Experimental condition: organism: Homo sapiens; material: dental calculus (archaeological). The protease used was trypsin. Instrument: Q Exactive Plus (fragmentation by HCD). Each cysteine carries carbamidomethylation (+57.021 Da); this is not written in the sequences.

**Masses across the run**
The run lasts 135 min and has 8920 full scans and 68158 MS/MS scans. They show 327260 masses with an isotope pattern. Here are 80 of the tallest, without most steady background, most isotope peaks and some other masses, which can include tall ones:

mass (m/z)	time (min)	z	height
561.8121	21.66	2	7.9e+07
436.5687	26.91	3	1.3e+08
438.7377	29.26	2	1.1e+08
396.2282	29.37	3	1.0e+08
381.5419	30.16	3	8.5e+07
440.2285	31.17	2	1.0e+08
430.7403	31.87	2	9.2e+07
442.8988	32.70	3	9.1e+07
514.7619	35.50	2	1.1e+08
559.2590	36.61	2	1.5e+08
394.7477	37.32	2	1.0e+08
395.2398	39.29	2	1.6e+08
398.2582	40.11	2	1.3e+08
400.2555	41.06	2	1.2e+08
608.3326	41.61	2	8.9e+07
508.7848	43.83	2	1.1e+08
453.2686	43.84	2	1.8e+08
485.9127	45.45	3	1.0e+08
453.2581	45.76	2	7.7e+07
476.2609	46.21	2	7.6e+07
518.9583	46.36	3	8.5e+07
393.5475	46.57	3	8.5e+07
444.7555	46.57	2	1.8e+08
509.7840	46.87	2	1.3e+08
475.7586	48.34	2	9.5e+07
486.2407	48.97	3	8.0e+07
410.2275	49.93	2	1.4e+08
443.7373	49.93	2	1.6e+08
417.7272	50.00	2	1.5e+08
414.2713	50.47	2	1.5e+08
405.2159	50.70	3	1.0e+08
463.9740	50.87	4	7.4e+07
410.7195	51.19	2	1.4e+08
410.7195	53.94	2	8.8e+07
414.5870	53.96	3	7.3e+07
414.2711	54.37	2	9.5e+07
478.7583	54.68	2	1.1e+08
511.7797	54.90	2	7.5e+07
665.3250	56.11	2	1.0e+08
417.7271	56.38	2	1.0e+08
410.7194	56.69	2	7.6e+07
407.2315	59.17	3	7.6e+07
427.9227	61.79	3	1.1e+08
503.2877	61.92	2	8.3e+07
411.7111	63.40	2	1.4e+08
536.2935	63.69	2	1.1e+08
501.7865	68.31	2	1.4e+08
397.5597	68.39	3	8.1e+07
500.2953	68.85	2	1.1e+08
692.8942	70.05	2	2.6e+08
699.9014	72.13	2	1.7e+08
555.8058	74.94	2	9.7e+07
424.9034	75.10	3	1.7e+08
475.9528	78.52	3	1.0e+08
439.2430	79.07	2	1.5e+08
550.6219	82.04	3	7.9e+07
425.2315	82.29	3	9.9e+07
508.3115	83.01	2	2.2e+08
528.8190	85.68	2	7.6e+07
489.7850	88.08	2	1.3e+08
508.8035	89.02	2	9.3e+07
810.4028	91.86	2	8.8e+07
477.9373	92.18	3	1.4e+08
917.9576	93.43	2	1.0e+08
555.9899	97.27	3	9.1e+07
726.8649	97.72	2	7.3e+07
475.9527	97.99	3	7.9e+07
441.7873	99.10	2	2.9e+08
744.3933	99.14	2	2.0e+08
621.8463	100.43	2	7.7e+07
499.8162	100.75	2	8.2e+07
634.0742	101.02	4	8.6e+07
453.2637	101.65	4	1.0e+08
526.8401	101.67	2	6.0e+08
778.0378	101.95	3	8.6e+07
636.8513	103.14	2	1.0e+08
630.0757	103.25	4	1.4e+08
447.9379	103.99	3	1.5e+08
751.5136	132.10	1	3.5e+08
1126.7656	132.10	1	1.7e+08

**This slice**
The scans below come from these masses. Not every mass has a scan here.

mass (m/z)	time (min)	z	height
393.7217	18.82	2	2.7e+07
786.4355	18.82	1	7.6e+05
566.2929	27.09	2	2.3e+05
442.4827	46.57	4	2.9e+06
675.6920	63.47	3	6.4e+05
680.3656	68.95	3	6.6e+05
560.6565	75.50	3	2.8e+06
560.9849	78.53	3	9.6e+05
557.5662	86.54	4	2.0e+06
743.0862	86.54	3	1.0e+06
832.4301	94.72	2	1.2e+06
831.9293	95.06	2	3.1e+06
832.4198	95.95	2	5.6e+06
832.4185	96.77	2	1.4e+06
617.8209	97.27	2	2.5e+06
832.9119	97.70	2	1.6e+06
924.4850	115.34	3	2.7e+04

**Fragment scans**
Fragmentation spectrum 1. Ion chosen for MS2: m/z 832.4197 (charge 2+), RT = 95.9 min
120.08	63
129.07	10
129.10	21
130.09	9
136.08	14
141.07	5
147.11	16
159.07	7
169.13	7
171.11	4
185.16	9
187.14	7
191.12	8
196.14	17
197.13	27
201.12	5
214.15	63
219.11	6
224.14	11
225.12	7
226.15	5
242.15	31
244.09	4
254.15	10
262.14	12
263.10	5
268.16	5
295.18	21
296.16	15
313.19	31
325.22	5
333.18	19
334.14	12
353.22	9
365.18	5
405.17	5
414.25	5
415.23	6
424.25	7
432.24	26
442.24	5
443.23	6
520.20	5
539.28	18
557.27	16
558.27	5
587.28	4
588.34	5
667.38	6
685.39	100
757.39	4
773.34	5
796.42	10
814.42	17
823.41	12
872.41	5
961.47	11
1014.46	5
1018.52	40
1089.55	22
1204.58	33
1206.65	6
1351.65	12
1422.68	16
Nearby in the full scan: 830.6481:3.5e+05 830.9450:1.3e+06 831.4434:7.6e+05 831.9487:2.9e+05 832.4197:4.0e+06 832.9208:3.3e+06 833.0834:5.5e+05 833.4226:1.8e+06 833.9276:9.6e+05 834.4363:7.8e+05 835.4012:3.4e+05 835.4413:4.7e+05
Candidate sequences:
#1 QIAFN[Deamidated]AGFEPGVVADK [0.99]
Peak identities: y7 = 685.39, imm F = 120.08, a2 = 214.15, y10 = 1018.52, y12 = 1204.58, b2 = 242.15, b3 = 313.19, y4 = 432.24, y11 = 1089.55, b3-H2O = 295.18, y1-H2O = 129.10, y3 = 333.18, int. PGVVAD = 539.28, y8 = 814.42, y1 = 147.11, y14 = 1422.68, b5-H2O = 557.27, b3-NH3 = 296.16, y13 = 1351.65, y2 = 262.14, precursor-H2O(2+) = 823.41, int. AFN[Deamidated] = 334.14, b2-H2O = 224.14, y8-H2O = 796.42, int. PGV = 254.15, int. AG = 129.07, y1-NH3 = 130.09, int. PGVV = 353.22, int. AF-CO = 191.12, b2-NH3 = 225.12, int. PGVVA = 424.25, y7-H2O = 667.38, b4-NH3 = 443.23, int. AF = 219.11, int. FN[Deamidated] = 263.10, b4-H2O = 442.24, int. AFN[Deamidated]A = 405.17, int. VA = 171.11, int. N[Deamidated]AG = 244.09

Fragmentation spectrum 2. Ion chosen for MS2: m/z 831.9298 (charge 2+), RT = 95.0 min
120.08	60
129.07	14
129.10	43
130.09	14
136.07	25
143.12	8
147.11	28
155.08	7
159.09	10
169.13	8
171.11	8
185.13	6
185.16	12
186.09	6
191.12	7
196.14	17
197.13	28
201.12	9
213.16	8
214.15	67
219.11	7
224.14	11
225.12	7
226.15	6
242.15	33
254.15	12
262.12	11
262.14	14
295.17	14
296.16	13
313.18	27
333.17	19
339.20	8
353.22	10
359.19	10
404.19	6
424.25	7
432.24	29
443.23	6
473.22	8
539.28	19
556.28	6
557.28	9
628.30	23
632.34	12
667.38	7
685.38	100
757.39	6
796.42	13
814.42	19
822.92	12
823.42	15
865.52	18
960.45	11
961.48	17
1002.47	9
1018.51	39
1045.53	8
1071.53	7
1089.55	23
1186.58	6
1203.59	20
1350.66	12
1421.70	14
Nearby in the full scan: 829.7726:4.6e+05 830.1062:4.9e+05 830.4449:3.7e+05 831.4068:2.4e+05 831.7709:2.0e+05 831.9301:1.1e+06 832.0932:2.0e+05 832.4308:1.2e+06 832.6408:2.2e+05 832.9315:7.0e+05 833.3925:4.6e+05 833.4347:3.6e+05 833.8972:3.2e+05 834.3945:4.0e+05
Against scan 1, the neutral mass is about 0.98 Da lighter. The peaks in common include scan 1's y1, y2, y3, y4, y7, y8, y10 and y11. Shifted by that mass: scan 1's y12 to 1203.59, y13 to 1350.66, y14 to 1421.70.
Candidate sequences:
#1 QIAFNAGFEPGVVADK [0.99]
Peak identities: y7 = 685.38, a2 = 214.15, imm F = 120.08, y1-H2O = 129.10, y10 = 1018.51, b2 = 242.15, y4 = 432.24, y1 = 147.11, b3 = 313.18, b6-NH3 = 628.30, y11 = 1089.55, y12 = 1203.59, y3 = 333.17, int. PGVVAD = 539.28, y8 = 814.42, precursor-H2O(2+) 13C = 823.42, b3-H2O = 295.17, y14 = 1421.70, y1-NH3 = 130.09, y2 = 262.14, int. AG = 129.07, y8-H2O = 796.42, b3-NH3 = 296.16, precursor-H2O(2+) = 822.92, int. PGV = 254.15, y13 = 1350.66, int. FN = 262.12, b2-H2O = 224.14, b9-H2O = 960.45, int. PGVV = 353.22, int. VA = 171.11, int. VA-CO = 143.12, int. AF-CO = 191.12, b2-NH3 = 225.12, int. AF = 219.11, int. PG = 155.08, int. PGVVA = 424.25, int. IA = 185.13, int. NA = 186.09, b5-H2O = 556.28, int. AFNA = 404.19, b4-NH3 = 443.23

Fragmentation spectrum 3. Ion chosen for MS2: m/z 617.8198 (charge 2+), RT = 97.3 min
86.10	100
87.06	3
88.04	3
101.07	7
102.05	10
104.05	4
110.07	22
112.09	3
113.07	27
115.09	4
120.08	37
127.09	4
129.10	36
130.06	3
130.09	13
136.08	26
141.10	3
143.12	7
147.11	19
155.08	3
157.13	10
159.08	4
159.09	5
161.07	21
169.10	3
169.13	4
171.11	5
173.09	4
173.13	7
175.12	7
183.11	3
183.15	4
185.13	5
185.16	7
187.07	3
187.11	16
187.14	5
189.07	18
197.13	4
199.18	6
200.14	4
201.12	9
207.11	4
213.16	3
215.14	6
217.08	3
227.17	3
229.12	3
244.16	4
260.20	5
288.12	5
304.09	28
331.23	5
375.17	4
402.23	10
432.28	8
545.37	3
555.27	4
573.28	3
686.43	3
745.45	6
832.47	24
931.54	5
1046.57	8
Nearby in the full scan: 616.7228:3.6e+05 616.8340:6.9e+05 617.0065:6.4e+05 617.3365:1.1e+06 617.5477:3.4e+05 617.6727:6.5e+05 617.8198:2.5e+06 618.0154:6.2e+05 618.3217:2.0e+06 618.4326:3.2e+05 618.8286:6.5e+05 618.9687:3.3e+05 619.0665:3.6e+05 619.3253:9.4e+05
Candidate sequences:
#1 GMDVSEALTALK [0.99]
Peak identities: imm L/I = 86.10, y1-H2O = 129.10, b3 = 304.09, y8 = 832.47, a2 = 161.07, y1 = 147.11, b2 = 189.07, int. VS = 187.11, y1-NH3 = 130.09, int. AL-CO = 157.13, imm E = 102.05, y4 = 432.28, y10 = 1046.57, int. LT = 215.14, y7 = 745.45, int. AL = 185.13, y2 = 260.20, y3 = 331.23, y9 = 931.54, int. SEA = 288.12, int. LT-CO = 187.14, int. TA = 173.09, imm M = 104.05, int. LT-H2O = 197.13, int. VS-H2O = 169.10, int. TA-H2O = 155.08, imm D = 88.04, int. SE = 217.08, y5 = 545.37

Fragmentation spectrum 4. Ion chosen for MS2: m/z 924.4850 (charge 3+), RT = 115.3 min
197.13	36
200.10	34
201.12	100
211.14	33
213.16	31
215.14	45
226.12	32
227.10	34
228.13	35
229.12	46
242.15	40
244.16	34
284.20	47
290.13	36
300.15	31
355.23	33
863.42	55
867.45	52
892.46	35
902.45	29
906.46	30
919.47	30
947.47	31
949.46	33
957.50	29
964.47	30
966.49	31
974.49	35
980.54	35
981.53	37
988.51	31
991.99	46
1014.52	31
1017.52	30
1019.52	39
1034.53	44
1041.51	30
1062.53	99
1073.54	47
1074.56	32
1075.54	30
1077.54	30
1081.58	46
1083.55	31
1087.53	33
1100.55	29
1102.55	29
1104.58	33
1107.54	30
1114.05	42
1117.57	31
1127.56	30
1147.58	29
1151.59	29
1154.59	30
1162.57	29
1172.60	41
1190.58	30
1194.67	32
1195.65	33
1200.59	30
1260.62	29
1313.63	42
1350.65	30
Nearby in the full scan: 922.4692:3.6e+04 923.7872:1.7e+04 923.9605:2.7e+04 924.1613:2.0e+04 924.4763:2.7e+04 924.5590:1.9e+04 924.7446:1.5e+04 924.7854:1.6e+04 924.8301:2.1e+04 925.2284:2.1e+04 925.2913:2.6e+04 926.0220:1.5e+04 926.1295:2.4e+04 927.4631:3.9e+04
Candidate sequences:
#1 AQPFYRDAIPTQ[Deamidated]SVLTITSNVVYGK as its M+2 isotope [0.55]
#2 AQPFYRDAIPTQSVLTITSNVVYGK as its M+3 isotope [0.30]
Peak identities, assuming the first: b9 = 1062.53, y8 = 867.45, y10 = 1081.58, y9 13C = 981.53, y9 = 980.54, b2 = 200.10, b8 = 949.46, y11 = 1194.67, y21-H2O(2+) = 1154.59, b11 = 1260.62

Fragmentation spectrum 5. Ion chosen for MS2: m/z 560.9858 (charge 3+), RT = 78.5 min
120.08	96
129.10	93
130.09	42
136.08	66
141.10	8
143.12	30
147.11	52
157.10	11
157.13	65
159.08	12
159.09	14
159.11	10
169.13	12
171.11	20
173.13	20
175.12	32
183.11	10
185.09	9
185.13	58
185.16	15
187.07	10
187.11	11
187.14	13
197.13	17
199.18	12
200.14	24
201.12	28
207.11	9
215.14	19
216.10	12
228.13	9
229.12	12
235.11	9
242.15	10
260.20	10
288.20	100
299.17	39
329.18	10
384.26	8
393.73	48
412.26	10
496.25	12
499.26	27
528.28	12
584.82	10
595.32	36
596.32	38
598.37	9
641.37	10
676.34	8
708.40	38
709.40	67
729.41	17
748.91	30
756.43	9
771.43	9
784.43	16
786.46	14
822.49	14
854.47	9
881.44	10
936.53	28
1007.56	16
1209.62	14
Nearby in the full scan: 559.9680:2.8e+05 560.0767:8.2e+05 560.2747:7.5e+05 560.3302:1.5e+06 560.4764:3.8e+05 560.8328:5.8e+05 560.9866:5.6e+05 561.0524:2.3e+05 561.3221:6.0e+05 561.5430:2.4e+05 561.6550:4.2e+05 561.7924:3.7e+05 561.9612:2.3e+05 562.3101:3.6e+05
Candidate sequences:
#1 IASGALLGPDQRVN[Deamidated]LR [0.85]
#2 IASGALLGPDQ[Deamidated]RVNLR [0.15]
Peak identities, assuming the first: y2 = 288.20, a2 = 157.13, b2 = 185.13, y6(2+) = 393.73, y1 = 175.12, y14(2+) = 748.91, int. DQRV = 499.26, y15(2+) = 784.43, y6 = 786.46, int. ASG = 216.10, b4 = 329.18, int. GAL = 242.15, y11(2+) = 641.37, y10(2+) = 584.82

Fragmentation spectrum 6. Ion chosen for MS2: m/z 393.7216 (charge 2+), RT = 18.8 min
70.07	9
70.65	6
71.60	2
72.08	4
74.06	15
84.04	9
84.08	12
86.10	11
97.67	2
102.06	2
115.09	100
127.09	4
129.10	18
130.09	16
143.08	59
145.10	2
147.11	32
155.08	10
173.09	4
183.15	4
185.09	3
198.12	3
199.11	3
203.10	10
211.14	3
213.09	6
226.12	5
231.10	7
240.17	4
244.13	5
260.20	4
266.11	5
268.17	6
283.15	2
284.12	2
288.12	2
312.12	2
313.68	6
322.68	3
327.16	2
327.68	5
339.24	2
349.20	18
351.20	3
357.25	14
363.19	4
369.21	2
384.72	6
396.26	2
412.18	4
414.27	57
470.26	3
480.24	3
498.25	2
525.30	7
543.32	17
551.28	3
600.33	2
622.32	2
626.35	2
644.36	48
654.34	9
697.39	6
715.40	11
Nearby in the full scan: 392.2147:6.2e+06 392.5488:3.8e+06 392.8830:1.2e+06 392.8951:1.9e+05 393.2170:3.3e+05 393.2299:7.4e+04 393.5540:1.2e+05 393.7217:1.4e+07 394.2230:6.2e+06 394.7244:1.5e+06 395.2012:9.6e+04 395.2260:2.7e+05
Candidate sequences:
#1 AATEGPLK [0.99]
Peak identities: a2 = 115.09, b2 = 143.08, y4 = 414.27, y6 = 644.36, y1 = 147.11, y7-H2O(2+) = 349.20, y1-H2O = 129.10, y5 = 543.32, y1-NH3 = 130.09, imm T = 74.06, y3 = 357.25, imm K-NH3 = 84.08, imm L/I = 86.10, y7 = 715.40, int. GP = 155.08, int. TE-CO = 203.10, imm E-H2O = 84.04, imm P = 70.07, int. TE = 231.10, y5-H2O = 525.30, y6-H2O(2+) = 313.68, int. TE-H2O = 213.09, y7-H2O = 697.39, precursor-H2O(2+) = 384.72, int. GPL = 268.17, b3 = 244.13, int. EGP-H2O = 266.11, b3-H2O = 226.12, int. AT = 173.09, int. GP-CO = 127.09, int. PL-CO = 183.15, b5-H2O = 412.18, y2 = 260.20, y6(2+) = 322.68, int. PL = 211.14, int. AT-CO = 145.10, y4-H2O = 396.26, int. EGP = 284.12, int. TEG = 288.12, y6-H2O = 626.35, imm E = 102.06, y3-H2O = 339.24, b7-H2O = 622.32

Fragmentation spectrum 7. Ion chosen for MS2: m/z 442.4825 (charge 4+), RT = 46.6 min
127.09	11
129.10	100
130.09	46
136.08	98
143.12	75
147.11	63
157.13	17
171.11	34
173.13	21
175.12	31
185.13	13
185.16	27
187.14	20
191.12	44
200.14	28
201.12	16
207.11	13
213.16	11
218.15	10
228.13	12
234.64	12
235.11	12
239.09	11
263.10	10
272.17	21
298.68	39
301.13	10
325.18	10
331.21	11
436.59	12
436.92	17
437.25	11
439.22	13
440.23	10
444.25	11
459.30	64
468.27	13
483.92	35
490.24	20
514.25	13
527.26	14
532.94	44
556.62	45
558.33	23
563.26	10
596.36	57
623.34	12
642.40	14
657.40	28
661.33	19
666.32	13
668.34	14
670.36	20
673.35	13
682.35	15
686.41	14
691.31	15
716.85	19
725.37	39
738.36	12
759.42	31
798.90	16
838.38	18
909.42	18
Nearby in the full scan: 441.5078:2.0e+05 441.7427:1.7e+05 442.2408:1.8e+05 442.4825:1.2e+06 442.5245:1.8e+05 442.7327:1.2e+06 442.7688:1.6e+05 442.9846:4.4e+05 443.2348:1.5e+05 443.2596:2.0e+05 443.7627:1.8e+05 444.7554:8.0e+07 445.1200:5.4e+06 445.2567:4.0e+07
Candidate sequences:
#1 VAFDRSGFQYHGRVK [0.99]
Peak identities: y1-H2O = 129.10, imm Y = 136.08, a2 = 143.12, y4 = 459.30, y1 = 147.11, y5 = 596.36, y1-NH3 = 130.09, y14(3+) = 556.62, y13(3+) = 532.94, y5(2+) = 298.68, y12(2+) = 725.37, y12(3+) = 483.92, b2 = 171.11, y6 = 759.42, int. AFDR = 490.24, y12-NH3(2+) = 716.85, y13(2+) = 798.90, int. YHGR = 514.25, int. FD-CO = 235.11, int. FD = 263.10, int. YH = 301.13

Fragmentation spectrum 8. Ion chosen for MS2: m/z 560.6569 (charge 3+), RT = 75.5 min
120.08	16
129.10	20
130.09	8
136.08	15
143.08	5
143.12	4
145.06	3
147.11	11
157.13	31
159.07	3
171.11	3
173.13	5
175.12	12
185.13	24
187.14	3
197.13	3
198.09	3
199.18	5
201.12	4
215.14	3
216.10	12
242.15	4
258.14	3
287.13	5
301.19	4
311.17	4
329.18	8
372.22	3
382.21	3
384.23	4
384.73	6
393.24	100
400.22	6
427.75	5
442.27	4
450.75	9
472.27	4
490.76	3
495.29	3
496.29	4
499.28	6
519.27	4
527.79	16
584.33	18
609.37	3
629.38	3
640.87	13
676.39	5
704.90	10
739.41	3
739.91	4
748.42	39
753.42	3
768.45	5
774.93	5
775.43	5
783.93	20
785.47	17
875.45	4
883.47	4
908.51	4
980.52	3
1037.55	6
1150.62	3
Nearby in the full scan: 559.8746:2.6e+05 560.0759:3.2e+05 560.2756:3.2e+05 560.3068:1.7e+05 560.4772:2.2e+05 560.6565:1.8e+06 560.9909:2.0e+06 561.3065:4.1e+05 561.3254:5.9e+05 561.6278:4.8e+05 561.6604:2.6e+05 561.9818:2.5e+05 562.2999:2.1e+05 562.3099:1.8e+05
Against scan 5, the neutral mass is about 0.99 Da lighter. The peaks in common include scan 5's b2, b4 and y1. Moved by the same mass, divided by the ion's charge: that scan's y6 to 785.47, y6(2+) to 393.24, y10(2+) to 584.33, y11(2+) to 640.87, y14(2+) to 748.42.
Candidate sequences:
#1 IASGALLGPDQRVNLR [0.99]
Peak identities: y6(2+) = 393.24, y14(2+) = 748.42, a2 = 157.13, b2 = 185.13, y15(2+) = 783.93, y10(2+) = 584.33, y6 = 785.47, y9(2+) = 527.79, y11(2+) = 640.87, y1 = 175.12, int. ASG = 216.10, y13(2+) = 704.90, y7(2+) = 450.75, b4 = 329.18, y8(2+) = 499.28, y9-NH3 = 1037.55, b5 = 400.22, y6-NH3(2+) = 384.73, int. ASGA = 287.13, y6-NH3 = 768.45, y12(2+) = 676.39, y15-H2O(2+) 13C = 775.43, y15-H2O(2+) = 774.93, y7-NH3 = 883.47, int. GAL = 242.15, a4 = 301.19, y3-H2O = 384.23, b4-H2O = 311.17, y14-NH3(2+) = 739.91, y9-NH3(2+) = 519.27, int. LG-CO = 143.12, int. AS = 159.07, int. ASG-H2O = 198.09, y8-NH3(2+) = 490.76, b5-H2O = 382.21, int. SG = 145.06, y14-H2O(2+) = 739.41, b6-H2O = 495.29, int. LG = 171.11, a5 = 372.22, b15(2+) = 753.42, y8-NH3 = 980.52, y10-NH3 = 1150.62

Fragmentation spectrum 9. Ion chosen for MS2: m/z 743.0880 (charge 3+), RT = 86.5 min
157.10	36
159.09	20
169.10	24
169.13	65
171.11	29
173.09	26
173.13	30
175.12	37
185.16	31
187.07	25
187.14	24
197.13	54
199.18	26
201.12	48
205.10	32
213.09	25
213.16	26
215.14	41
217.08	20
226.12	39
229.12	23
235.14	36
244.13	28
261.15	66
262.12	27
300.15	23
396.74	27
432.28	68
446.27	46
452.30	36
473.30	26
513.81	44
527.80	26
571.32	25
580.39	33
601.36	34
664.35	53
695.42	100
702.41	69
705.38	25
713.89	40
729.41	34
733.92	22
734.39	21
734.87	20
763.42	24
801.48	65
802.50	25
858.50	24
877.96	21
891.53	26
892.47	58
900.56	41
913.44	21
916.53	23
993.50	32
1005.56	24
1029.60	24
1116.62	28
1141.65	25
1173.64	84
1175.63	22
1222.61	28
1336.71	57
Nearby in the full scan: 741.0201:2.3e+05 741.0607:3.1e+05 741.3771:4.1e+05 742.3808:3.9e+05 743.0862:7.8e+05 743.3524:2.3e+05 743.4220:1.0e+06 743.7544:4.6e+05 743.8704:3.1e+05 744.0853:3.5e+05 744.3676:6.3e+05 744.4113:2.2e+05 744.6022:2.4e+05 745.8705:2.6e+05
Candidate sequences:
#1 RPVVKDPVYGSEVVTQLVNK [0.99]
Peak identities: b6 = 695.42, y11 = 1173.64, y6 = 702.41, y2 = 261.15, int. PV-CO = 169.13, y7 = 801.48, y12 = 1336.71, int. PV = 197.13, b12(2+) = 664.35, int. VT = 201.12, b8(2+) = 446.27, y8 = 900.56, b13(2+) = 713.89, b4 = 452.30, y5 = 601.36, b5 = 580.39, int. LV-CO = 185.16, int. VT-CO = 173.13, y2-NH3 = 244.13, y10 = 1116.62, b7(2+) = 396.74, int. LV = 213.16, y4 = 473.30, b9(2+) = 527.80, b8 = 891.53, b13-NH3(2+) = 705.38, int. DP = 213.09, y9 = 1029.60, b14(2+) = 763.42, int. EV = 229.12, b16(2+) = 877.96, int. SE = 217.08

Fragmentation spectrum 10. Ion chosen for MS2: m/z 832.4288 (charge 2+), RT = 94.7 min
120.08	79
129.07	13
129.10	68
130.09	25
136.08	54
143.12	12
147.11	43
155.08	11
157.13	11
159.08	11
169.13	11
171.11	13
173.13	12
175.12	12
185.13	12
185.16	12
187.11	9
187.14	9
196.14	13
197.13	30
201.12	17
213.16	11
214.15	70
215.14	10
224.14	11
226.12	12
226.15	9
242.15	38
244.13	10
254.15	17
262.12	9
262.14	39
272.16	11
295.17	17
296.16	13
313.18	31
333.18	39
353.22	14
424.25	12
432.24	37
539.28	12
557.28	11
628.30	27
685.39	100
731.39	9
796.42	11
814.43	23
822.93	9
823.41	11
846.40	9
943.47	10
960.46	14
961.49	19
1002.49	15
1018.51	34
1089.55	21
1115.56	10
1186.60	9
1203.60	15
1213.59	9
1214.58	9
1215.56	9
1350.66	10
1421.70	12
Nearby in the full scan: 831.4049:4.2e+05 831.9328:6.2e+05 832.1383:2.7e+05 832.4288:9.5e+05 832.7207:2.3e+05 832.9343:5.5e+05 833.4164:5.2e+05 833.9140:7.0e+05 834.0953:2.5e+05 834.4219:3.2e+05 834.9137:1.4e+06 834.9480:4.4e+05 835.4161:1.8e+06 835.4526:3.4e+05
Candidate sequences:
#1 QIAFNAGFEPGVVADK as its M+1 isotope [0.99]
Peak identities: y7 = 685.39, imm F = 120.08, a2 = 214.15, y1-H2O = 129.10, y1 = 147.11, y3 = 333.18, y2 = 262.14, b2 = 242.15, y4 = 432.24, y10 = 1018.51, b3 = 313.18, b6-NH3 = 628.30, y1-NH3 = 130.09, y8 = 814.43, y11 = 1089.55, y9 = 961.49, b3-H2O = 295.17, int. PGV = 254.15, y12 = 1203.60, b9-H2O = 960.46, int. PGVV = 353.22, int. AG = 129.07, int. VA = 171.11, b3-NH3 = 296.16, int. IA = 185.13, int. PGVVAD = 539.28, int. PGVVA = 424.25, int. VA-CO = 143.12, y14 = 1421.70, b5-NH3 = 557.28, precursor-NH3(2+) = 823.41, int. PG = 155.08, b2-H2O = 224.14, int. IA-CO = 157.13, y8-H2O = 796.42, y13 = 1350.66, y2-H2O = 244.13, b12-NH3 = 1214.58, int. FN = 262.12, precursor-H2O(2+) = 822.93, b12-H2O = 1213.59

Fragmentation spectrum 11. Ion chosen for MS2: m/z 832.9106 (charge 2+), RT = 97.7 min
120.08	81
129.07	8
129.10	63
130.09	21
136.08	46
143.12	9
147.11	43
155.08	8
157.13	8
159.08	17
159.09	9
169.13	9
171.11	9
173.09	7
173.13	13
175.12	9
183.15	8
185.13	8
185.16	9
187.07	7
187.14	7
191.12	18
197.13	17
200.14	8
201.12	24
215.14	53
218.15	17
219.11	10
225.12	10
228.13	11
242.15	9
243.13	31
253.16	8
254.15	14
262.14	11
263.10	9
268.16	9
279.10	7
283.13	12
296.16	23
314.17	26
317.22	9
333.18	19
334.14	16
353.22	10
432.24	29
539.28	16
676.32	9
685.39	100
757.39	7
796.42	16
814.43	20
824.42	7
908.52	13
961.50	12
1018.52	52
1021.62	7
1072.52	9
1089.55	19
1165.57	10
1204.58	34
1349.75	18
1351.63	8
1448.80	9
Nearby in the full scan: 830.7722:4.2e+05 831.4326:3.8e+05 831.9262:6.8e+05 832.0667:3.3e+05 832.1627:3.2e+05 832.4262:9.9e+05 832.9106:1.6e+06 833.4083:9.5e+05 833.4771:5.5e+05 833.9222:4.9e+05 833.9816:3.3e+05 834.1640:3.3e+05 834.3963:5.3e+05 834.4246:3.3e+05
Against scan 1, the neutral mass is about 0.98 Da heavier. Shared peaks include scan 1's y2, y3, y4, y7, y8, y10, y11 and y12. Moved by the same mass: scan 1's b2 to 243.13, b3 to 314.17.
Candidate sequences:
#1 Q[Deamidated]IAFN[Deamidated]AGFEPGVVADK [0.99]
Peak identities: y7 = 685.39, imm F = 120.08, y1-H2O = 129.10, a2 = 215.14, y10 = 1018.52, y1 = 147.11, y12 = 1204.58, b2 = 243.13, y4 = 432.24, b3 = 314.17, b3-H2O = 296.16, y1-NH3 = 130.09, y8 = 814.43, y3 = 333.18, y11 = 1089.55, int. AF-CO = 191.12, int. N[Deamidated]A-CO = 159.08, int. AFN[Deamidated] = 334.14, int. PGVVAD = 539.28, y8-H2O = 796.42, int. PGV = 254.15, y9 = 961.50, y2 = 262.14, int. PGVV = 353.22, b2-H2O = 225.12, int. AF = 219.11, int. FN[Deamidated] = 263.10, y11-NH3 = 1072.52, int. VA-CO = 143.12, int. VA = 171.11, y13(2+) = 676.32, int. IA-CO = 157.13, int. IA = 185.13, int. PG = 155.08, int. AG = 129.07, int. N[Deamidated]A = 187.07

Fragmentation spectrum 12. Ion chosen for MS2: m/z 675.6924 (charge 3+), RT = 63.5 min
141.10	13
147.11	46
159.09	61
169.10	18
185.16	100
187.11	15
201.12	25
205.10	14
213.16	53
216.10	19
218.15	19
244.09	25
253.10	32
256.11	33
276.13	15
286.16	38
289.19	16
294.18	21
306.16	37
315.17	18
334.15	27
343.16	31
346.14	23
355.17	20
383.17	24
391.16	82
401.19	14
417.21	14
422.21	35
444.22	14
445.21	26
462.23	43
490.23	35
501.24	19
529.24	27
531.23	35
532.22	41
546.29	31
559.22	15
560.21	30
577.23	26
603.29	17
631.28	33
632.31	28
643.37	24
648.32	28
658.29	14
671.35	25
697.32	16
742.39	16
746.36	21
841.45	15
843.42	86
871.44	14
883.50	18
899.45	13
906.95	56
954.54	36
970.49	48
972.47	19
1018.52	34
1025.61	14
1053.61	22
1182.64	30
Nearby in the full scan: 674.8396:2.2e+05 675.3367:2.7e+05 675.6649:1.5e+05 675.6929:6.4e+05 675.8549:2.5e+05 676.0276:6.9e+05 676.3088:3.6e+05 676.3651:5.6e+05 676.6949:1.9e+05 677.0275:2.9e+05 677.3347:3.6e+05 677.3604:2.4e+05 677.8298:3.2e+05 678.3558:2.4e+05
Candidate sequences:
#1 LVATGRLGDAVEPAEGAEAAK [0.99]
Peak identities: a2 = 185.16, y9 = 843.42, y19(2+) = 906.95, b2 = 213.16, y1 = 147.11, b10 = 954.54, y9(2+) = 422.21, y6 = 546.29, int. GDAV = 343.16, b12 = 1182.64, int. GDA = 244.09, y2-NH3 = 201.12, b11 = 1053.61, y8 = 746.36, y10 = 972.47, y2 = 218.15, b9 = 883.50, y3 = 289.19, y18(2+) = 871.44, a11 = 1025.61

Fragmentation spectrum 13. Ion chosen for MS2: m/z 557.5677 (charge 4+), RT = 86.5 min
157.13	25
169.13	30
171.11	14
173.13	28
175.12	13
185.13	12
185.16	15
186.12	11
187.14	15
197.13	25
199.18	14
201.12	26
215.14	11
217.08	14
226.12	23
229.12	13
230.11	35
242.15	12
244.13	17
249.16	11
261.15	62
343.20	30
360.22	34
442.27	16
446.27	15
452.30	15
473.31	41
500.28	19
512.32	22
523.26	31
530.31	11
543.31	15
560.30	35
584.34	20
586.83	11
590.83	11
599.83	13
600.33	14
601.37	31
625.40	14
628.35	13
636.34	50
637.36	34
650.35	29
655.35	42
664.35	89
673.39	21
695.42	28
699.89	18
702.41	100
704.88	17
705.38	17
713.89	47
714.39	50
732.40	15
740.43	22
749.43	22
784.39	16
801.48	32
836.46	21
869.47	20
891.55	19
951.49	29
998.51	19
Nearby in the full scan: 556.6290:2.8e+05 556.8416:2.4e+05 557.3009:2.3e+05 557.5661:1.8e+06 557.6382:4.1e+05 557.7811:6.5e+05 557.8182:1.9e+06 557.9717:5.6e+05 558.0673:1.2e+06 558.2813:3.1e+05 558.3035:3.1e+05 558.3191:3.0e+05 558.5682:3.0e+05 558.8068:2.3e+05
Same neutral mass as scan 9, in a different charge state and at about the same time. Recurring here: scan 9's b8(2+), b12(2+), b13(2+), y2, y4, y5, y6 and y7.
Candidate sequences:
#1 RPVVKDPVYGSEVVTQLVNK [0.99]
Peak identities: y6 = 702.41, b12(2+) = 664.35, y2 = 261.15, b13(2+) 13C = 714.39, b13(2+) = 713.89, b12-H2O(2+) = 655.35, y4 = 473.31, int. TQ = 230.11, y3 = 360.22, y7 = 801.48, y5 = 601.37, y3-NH3 = 343.20, int. PV-CO = 169.13, b6 = 695.42, int. VT-CO = 173.13, int. VT = 201.12, int. PV = 197.13, y5-NH3 = 584.34, b16-NH3(2+) = 869.47, b8 = 891.55, b13-H2O(2+) 13C = 705.38, y2-NH3 = 244.13, b13-H2O(2+) = 704.88, y8-NH3(2+) = 442.27, b4 = 452.30, b8(2+) = 446.27, b11(2+) 13C = 600.33, int. SE = 217.08, int. EV = 229.12, b11(2+) = 599.83, int. QL = 242.15, b11-H2O(2+) = 590.83

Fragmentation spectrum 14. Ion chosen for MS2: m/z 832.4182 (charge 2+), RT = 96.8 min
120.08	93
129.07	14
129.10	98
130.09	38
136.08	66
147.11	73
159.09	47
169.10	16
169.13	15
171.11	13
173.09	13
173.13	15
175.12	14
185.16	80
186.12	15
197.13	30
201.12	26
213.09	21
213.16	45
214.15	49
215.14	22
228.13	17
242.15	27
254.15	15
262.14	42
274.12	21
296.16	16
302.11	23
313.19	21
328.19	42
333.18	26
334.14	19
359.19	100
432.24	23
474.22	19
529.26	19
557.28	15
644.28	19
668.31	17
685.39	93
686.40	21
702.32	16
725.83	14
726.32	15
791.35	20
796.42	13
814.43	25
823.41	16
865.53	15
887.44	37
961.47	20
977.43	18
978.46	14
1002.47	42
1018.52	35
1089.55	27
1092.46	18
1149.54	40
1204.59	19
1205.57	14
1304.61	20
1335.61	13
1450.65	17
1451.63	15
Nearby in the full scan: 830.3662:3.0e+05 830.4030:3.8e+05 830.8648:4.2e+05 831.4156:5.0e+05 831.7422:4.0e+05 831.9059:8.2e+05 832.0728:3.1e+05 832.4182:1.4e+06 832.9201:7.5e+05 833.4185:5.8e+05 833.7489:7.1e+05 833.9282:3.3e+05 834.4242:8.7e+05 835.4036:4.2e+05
Same precursor as scan 1. Recurring here: scan 1's y2, y3, y4, y7, y8, y10, y11 and y12.
Candidate sequences:
#1 QIAFN[Deamidated]AGFEPGVVADK [0.99]
Peak identities: y1-H2O = 129.10, y7 = 685.39, imm F = 120.08, y1 = 147.11, a2 = 214.15, y2 = 262.14, y1-NH3 = 130.09, y10 = 1018.52, b2 = 242.15, y11 = 1089.55, y3 = 333.18, y8 = 814.43, y4 = 432.24, b3 = 313.19, y12 = 1204.59, int. AFN[Deamidated] = 334.14, b3-NH3 = 296.16, precursor-H2O(2+) = 823.41, b5-H2O = 557.28, int. PGV = 254.15, y8-H2O = 796.42

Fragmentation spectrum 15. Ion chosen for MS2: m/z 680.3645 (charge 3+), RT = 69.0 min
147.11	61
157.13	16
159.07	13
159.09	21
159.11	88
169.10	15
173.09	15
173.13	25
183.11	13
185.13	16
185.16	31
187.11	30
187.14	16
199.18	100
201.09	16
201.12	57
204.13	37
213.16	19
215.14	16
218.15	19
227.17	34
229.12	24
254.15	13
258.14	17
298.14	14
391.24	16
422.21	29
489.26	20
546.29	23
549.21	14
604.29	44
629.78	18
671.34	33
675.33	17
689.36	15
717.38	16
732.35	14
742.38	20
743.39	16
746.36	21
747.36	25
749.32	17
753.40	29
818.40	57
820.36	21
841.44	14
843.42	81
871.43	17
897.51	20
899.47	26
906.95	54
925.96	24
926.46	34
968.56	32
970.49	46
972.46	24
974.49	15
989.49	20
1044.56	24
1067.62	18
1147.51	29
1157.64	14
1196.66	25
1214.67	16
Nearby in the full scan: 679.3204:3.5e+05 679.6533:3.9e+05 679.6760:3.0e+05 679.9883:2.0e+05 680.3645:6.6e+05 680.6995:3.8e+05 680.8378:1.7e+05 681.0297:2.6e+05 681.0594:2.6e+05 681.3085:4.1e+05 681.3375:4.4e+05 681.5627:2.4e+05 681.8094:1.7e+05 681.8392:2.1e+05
Candidate sequences: no peptide assigned

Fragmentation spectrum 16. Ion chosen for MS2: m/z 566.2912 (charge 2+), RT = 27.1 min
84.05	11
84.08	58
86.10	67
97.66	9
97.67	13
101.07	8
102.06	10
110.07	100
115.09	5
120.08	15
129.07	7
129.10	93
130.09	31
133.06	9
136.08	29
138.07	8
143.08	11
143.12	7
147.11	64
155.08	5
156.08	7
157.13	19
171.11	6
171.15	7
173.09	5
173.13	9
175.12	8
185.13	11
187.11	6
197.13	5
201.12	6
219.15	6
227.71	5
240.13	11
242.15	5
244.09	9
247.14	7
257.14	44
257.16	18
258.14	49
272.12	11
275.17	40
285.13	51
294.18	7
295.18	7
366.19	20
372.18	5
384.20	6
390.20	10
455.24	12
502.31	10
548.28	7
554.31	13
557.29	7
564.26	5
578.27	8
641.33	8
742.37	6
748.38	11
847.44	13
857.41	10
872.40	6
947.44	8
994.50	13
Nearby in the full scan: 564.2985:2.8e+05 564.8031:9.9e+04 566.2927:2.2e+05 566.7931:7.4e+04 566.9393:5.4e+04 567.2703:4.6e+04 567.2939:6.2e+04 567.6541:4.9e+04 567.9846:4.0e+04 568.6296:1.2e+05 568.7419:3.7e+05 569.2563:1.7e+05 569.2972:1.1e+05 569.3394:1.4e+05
Candidate sequences:
#1 HFVAVSTN[Deamidated]QK [0.99]
Peak identities: imm H = 110.07, y1-H2O = 129.10, y1 = 147.11, imm K-NH3 = 84.08, b2 = 285.13, y2-NH3 = 258.14, a2 = 257.14, y2 = 275.17, y1-NH3 = 130.09, b3-H2O = 366.19, y2-H2O = 257.16, imm F = 120.08, b5 = 554.31, b4 = 455.24, imm Q-NH3 = 84.05, y7 = 748.38, y3 = 390.20, b8 = 857.41, int. N[Deamidated]Q = 244.09, imm Q = 101.07, b6 = 641.33, y5 = 578.27, int. FV = 247.14, int. VA-CO = 143.12, precursor-H2O(2+) = 557.29, int. VA = 171.11, b3 = 384.20, int. VS = 187.11, y3-H2O = 372.18

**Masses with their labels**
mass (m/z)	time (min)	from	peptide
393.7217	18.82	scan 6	AATEGPLK
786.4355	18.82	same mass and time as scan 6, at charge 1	AATEGPLK
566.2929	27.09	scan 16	HFVAVSTN[Deamidated]QK
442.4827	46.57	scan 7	VAFDRSGFQYHGRVK
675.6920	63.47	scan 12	LVATGRLGDAVEPAEGAEAAK
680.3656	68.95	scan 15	unknown
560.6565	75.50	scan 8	IASGALLGPDQRVNLR
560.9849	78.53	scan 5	IASGALLGPDQRVN[Deamidated]LR (site uncertain)
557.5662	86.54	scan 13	RPVVKDPVYGSEVVTQLVNK
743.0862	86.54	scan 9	RPVVKDPVYGSEVVTQLVNK
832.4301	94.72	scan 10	QIAFNAGFEPGVVADK as its M+1 isotope
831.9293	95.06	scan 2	QIAFNAGFEPGVVADK
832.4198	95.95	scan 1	QIAFN[Deamidated]AGFEPGVVADK
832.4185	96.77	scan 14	QIAFN[Deamidated]AGFEPGVVADK
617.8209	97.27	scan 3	GMDVSEALTALK
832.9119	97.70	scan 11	Q[Deamidated]IAFN[Deamidated]AGFEPGVVADK
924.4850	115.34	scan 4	AQPFYRDAIPTQ[Deamidated]SVLTITSNVVYGK as its M+2 isotope (uncertain)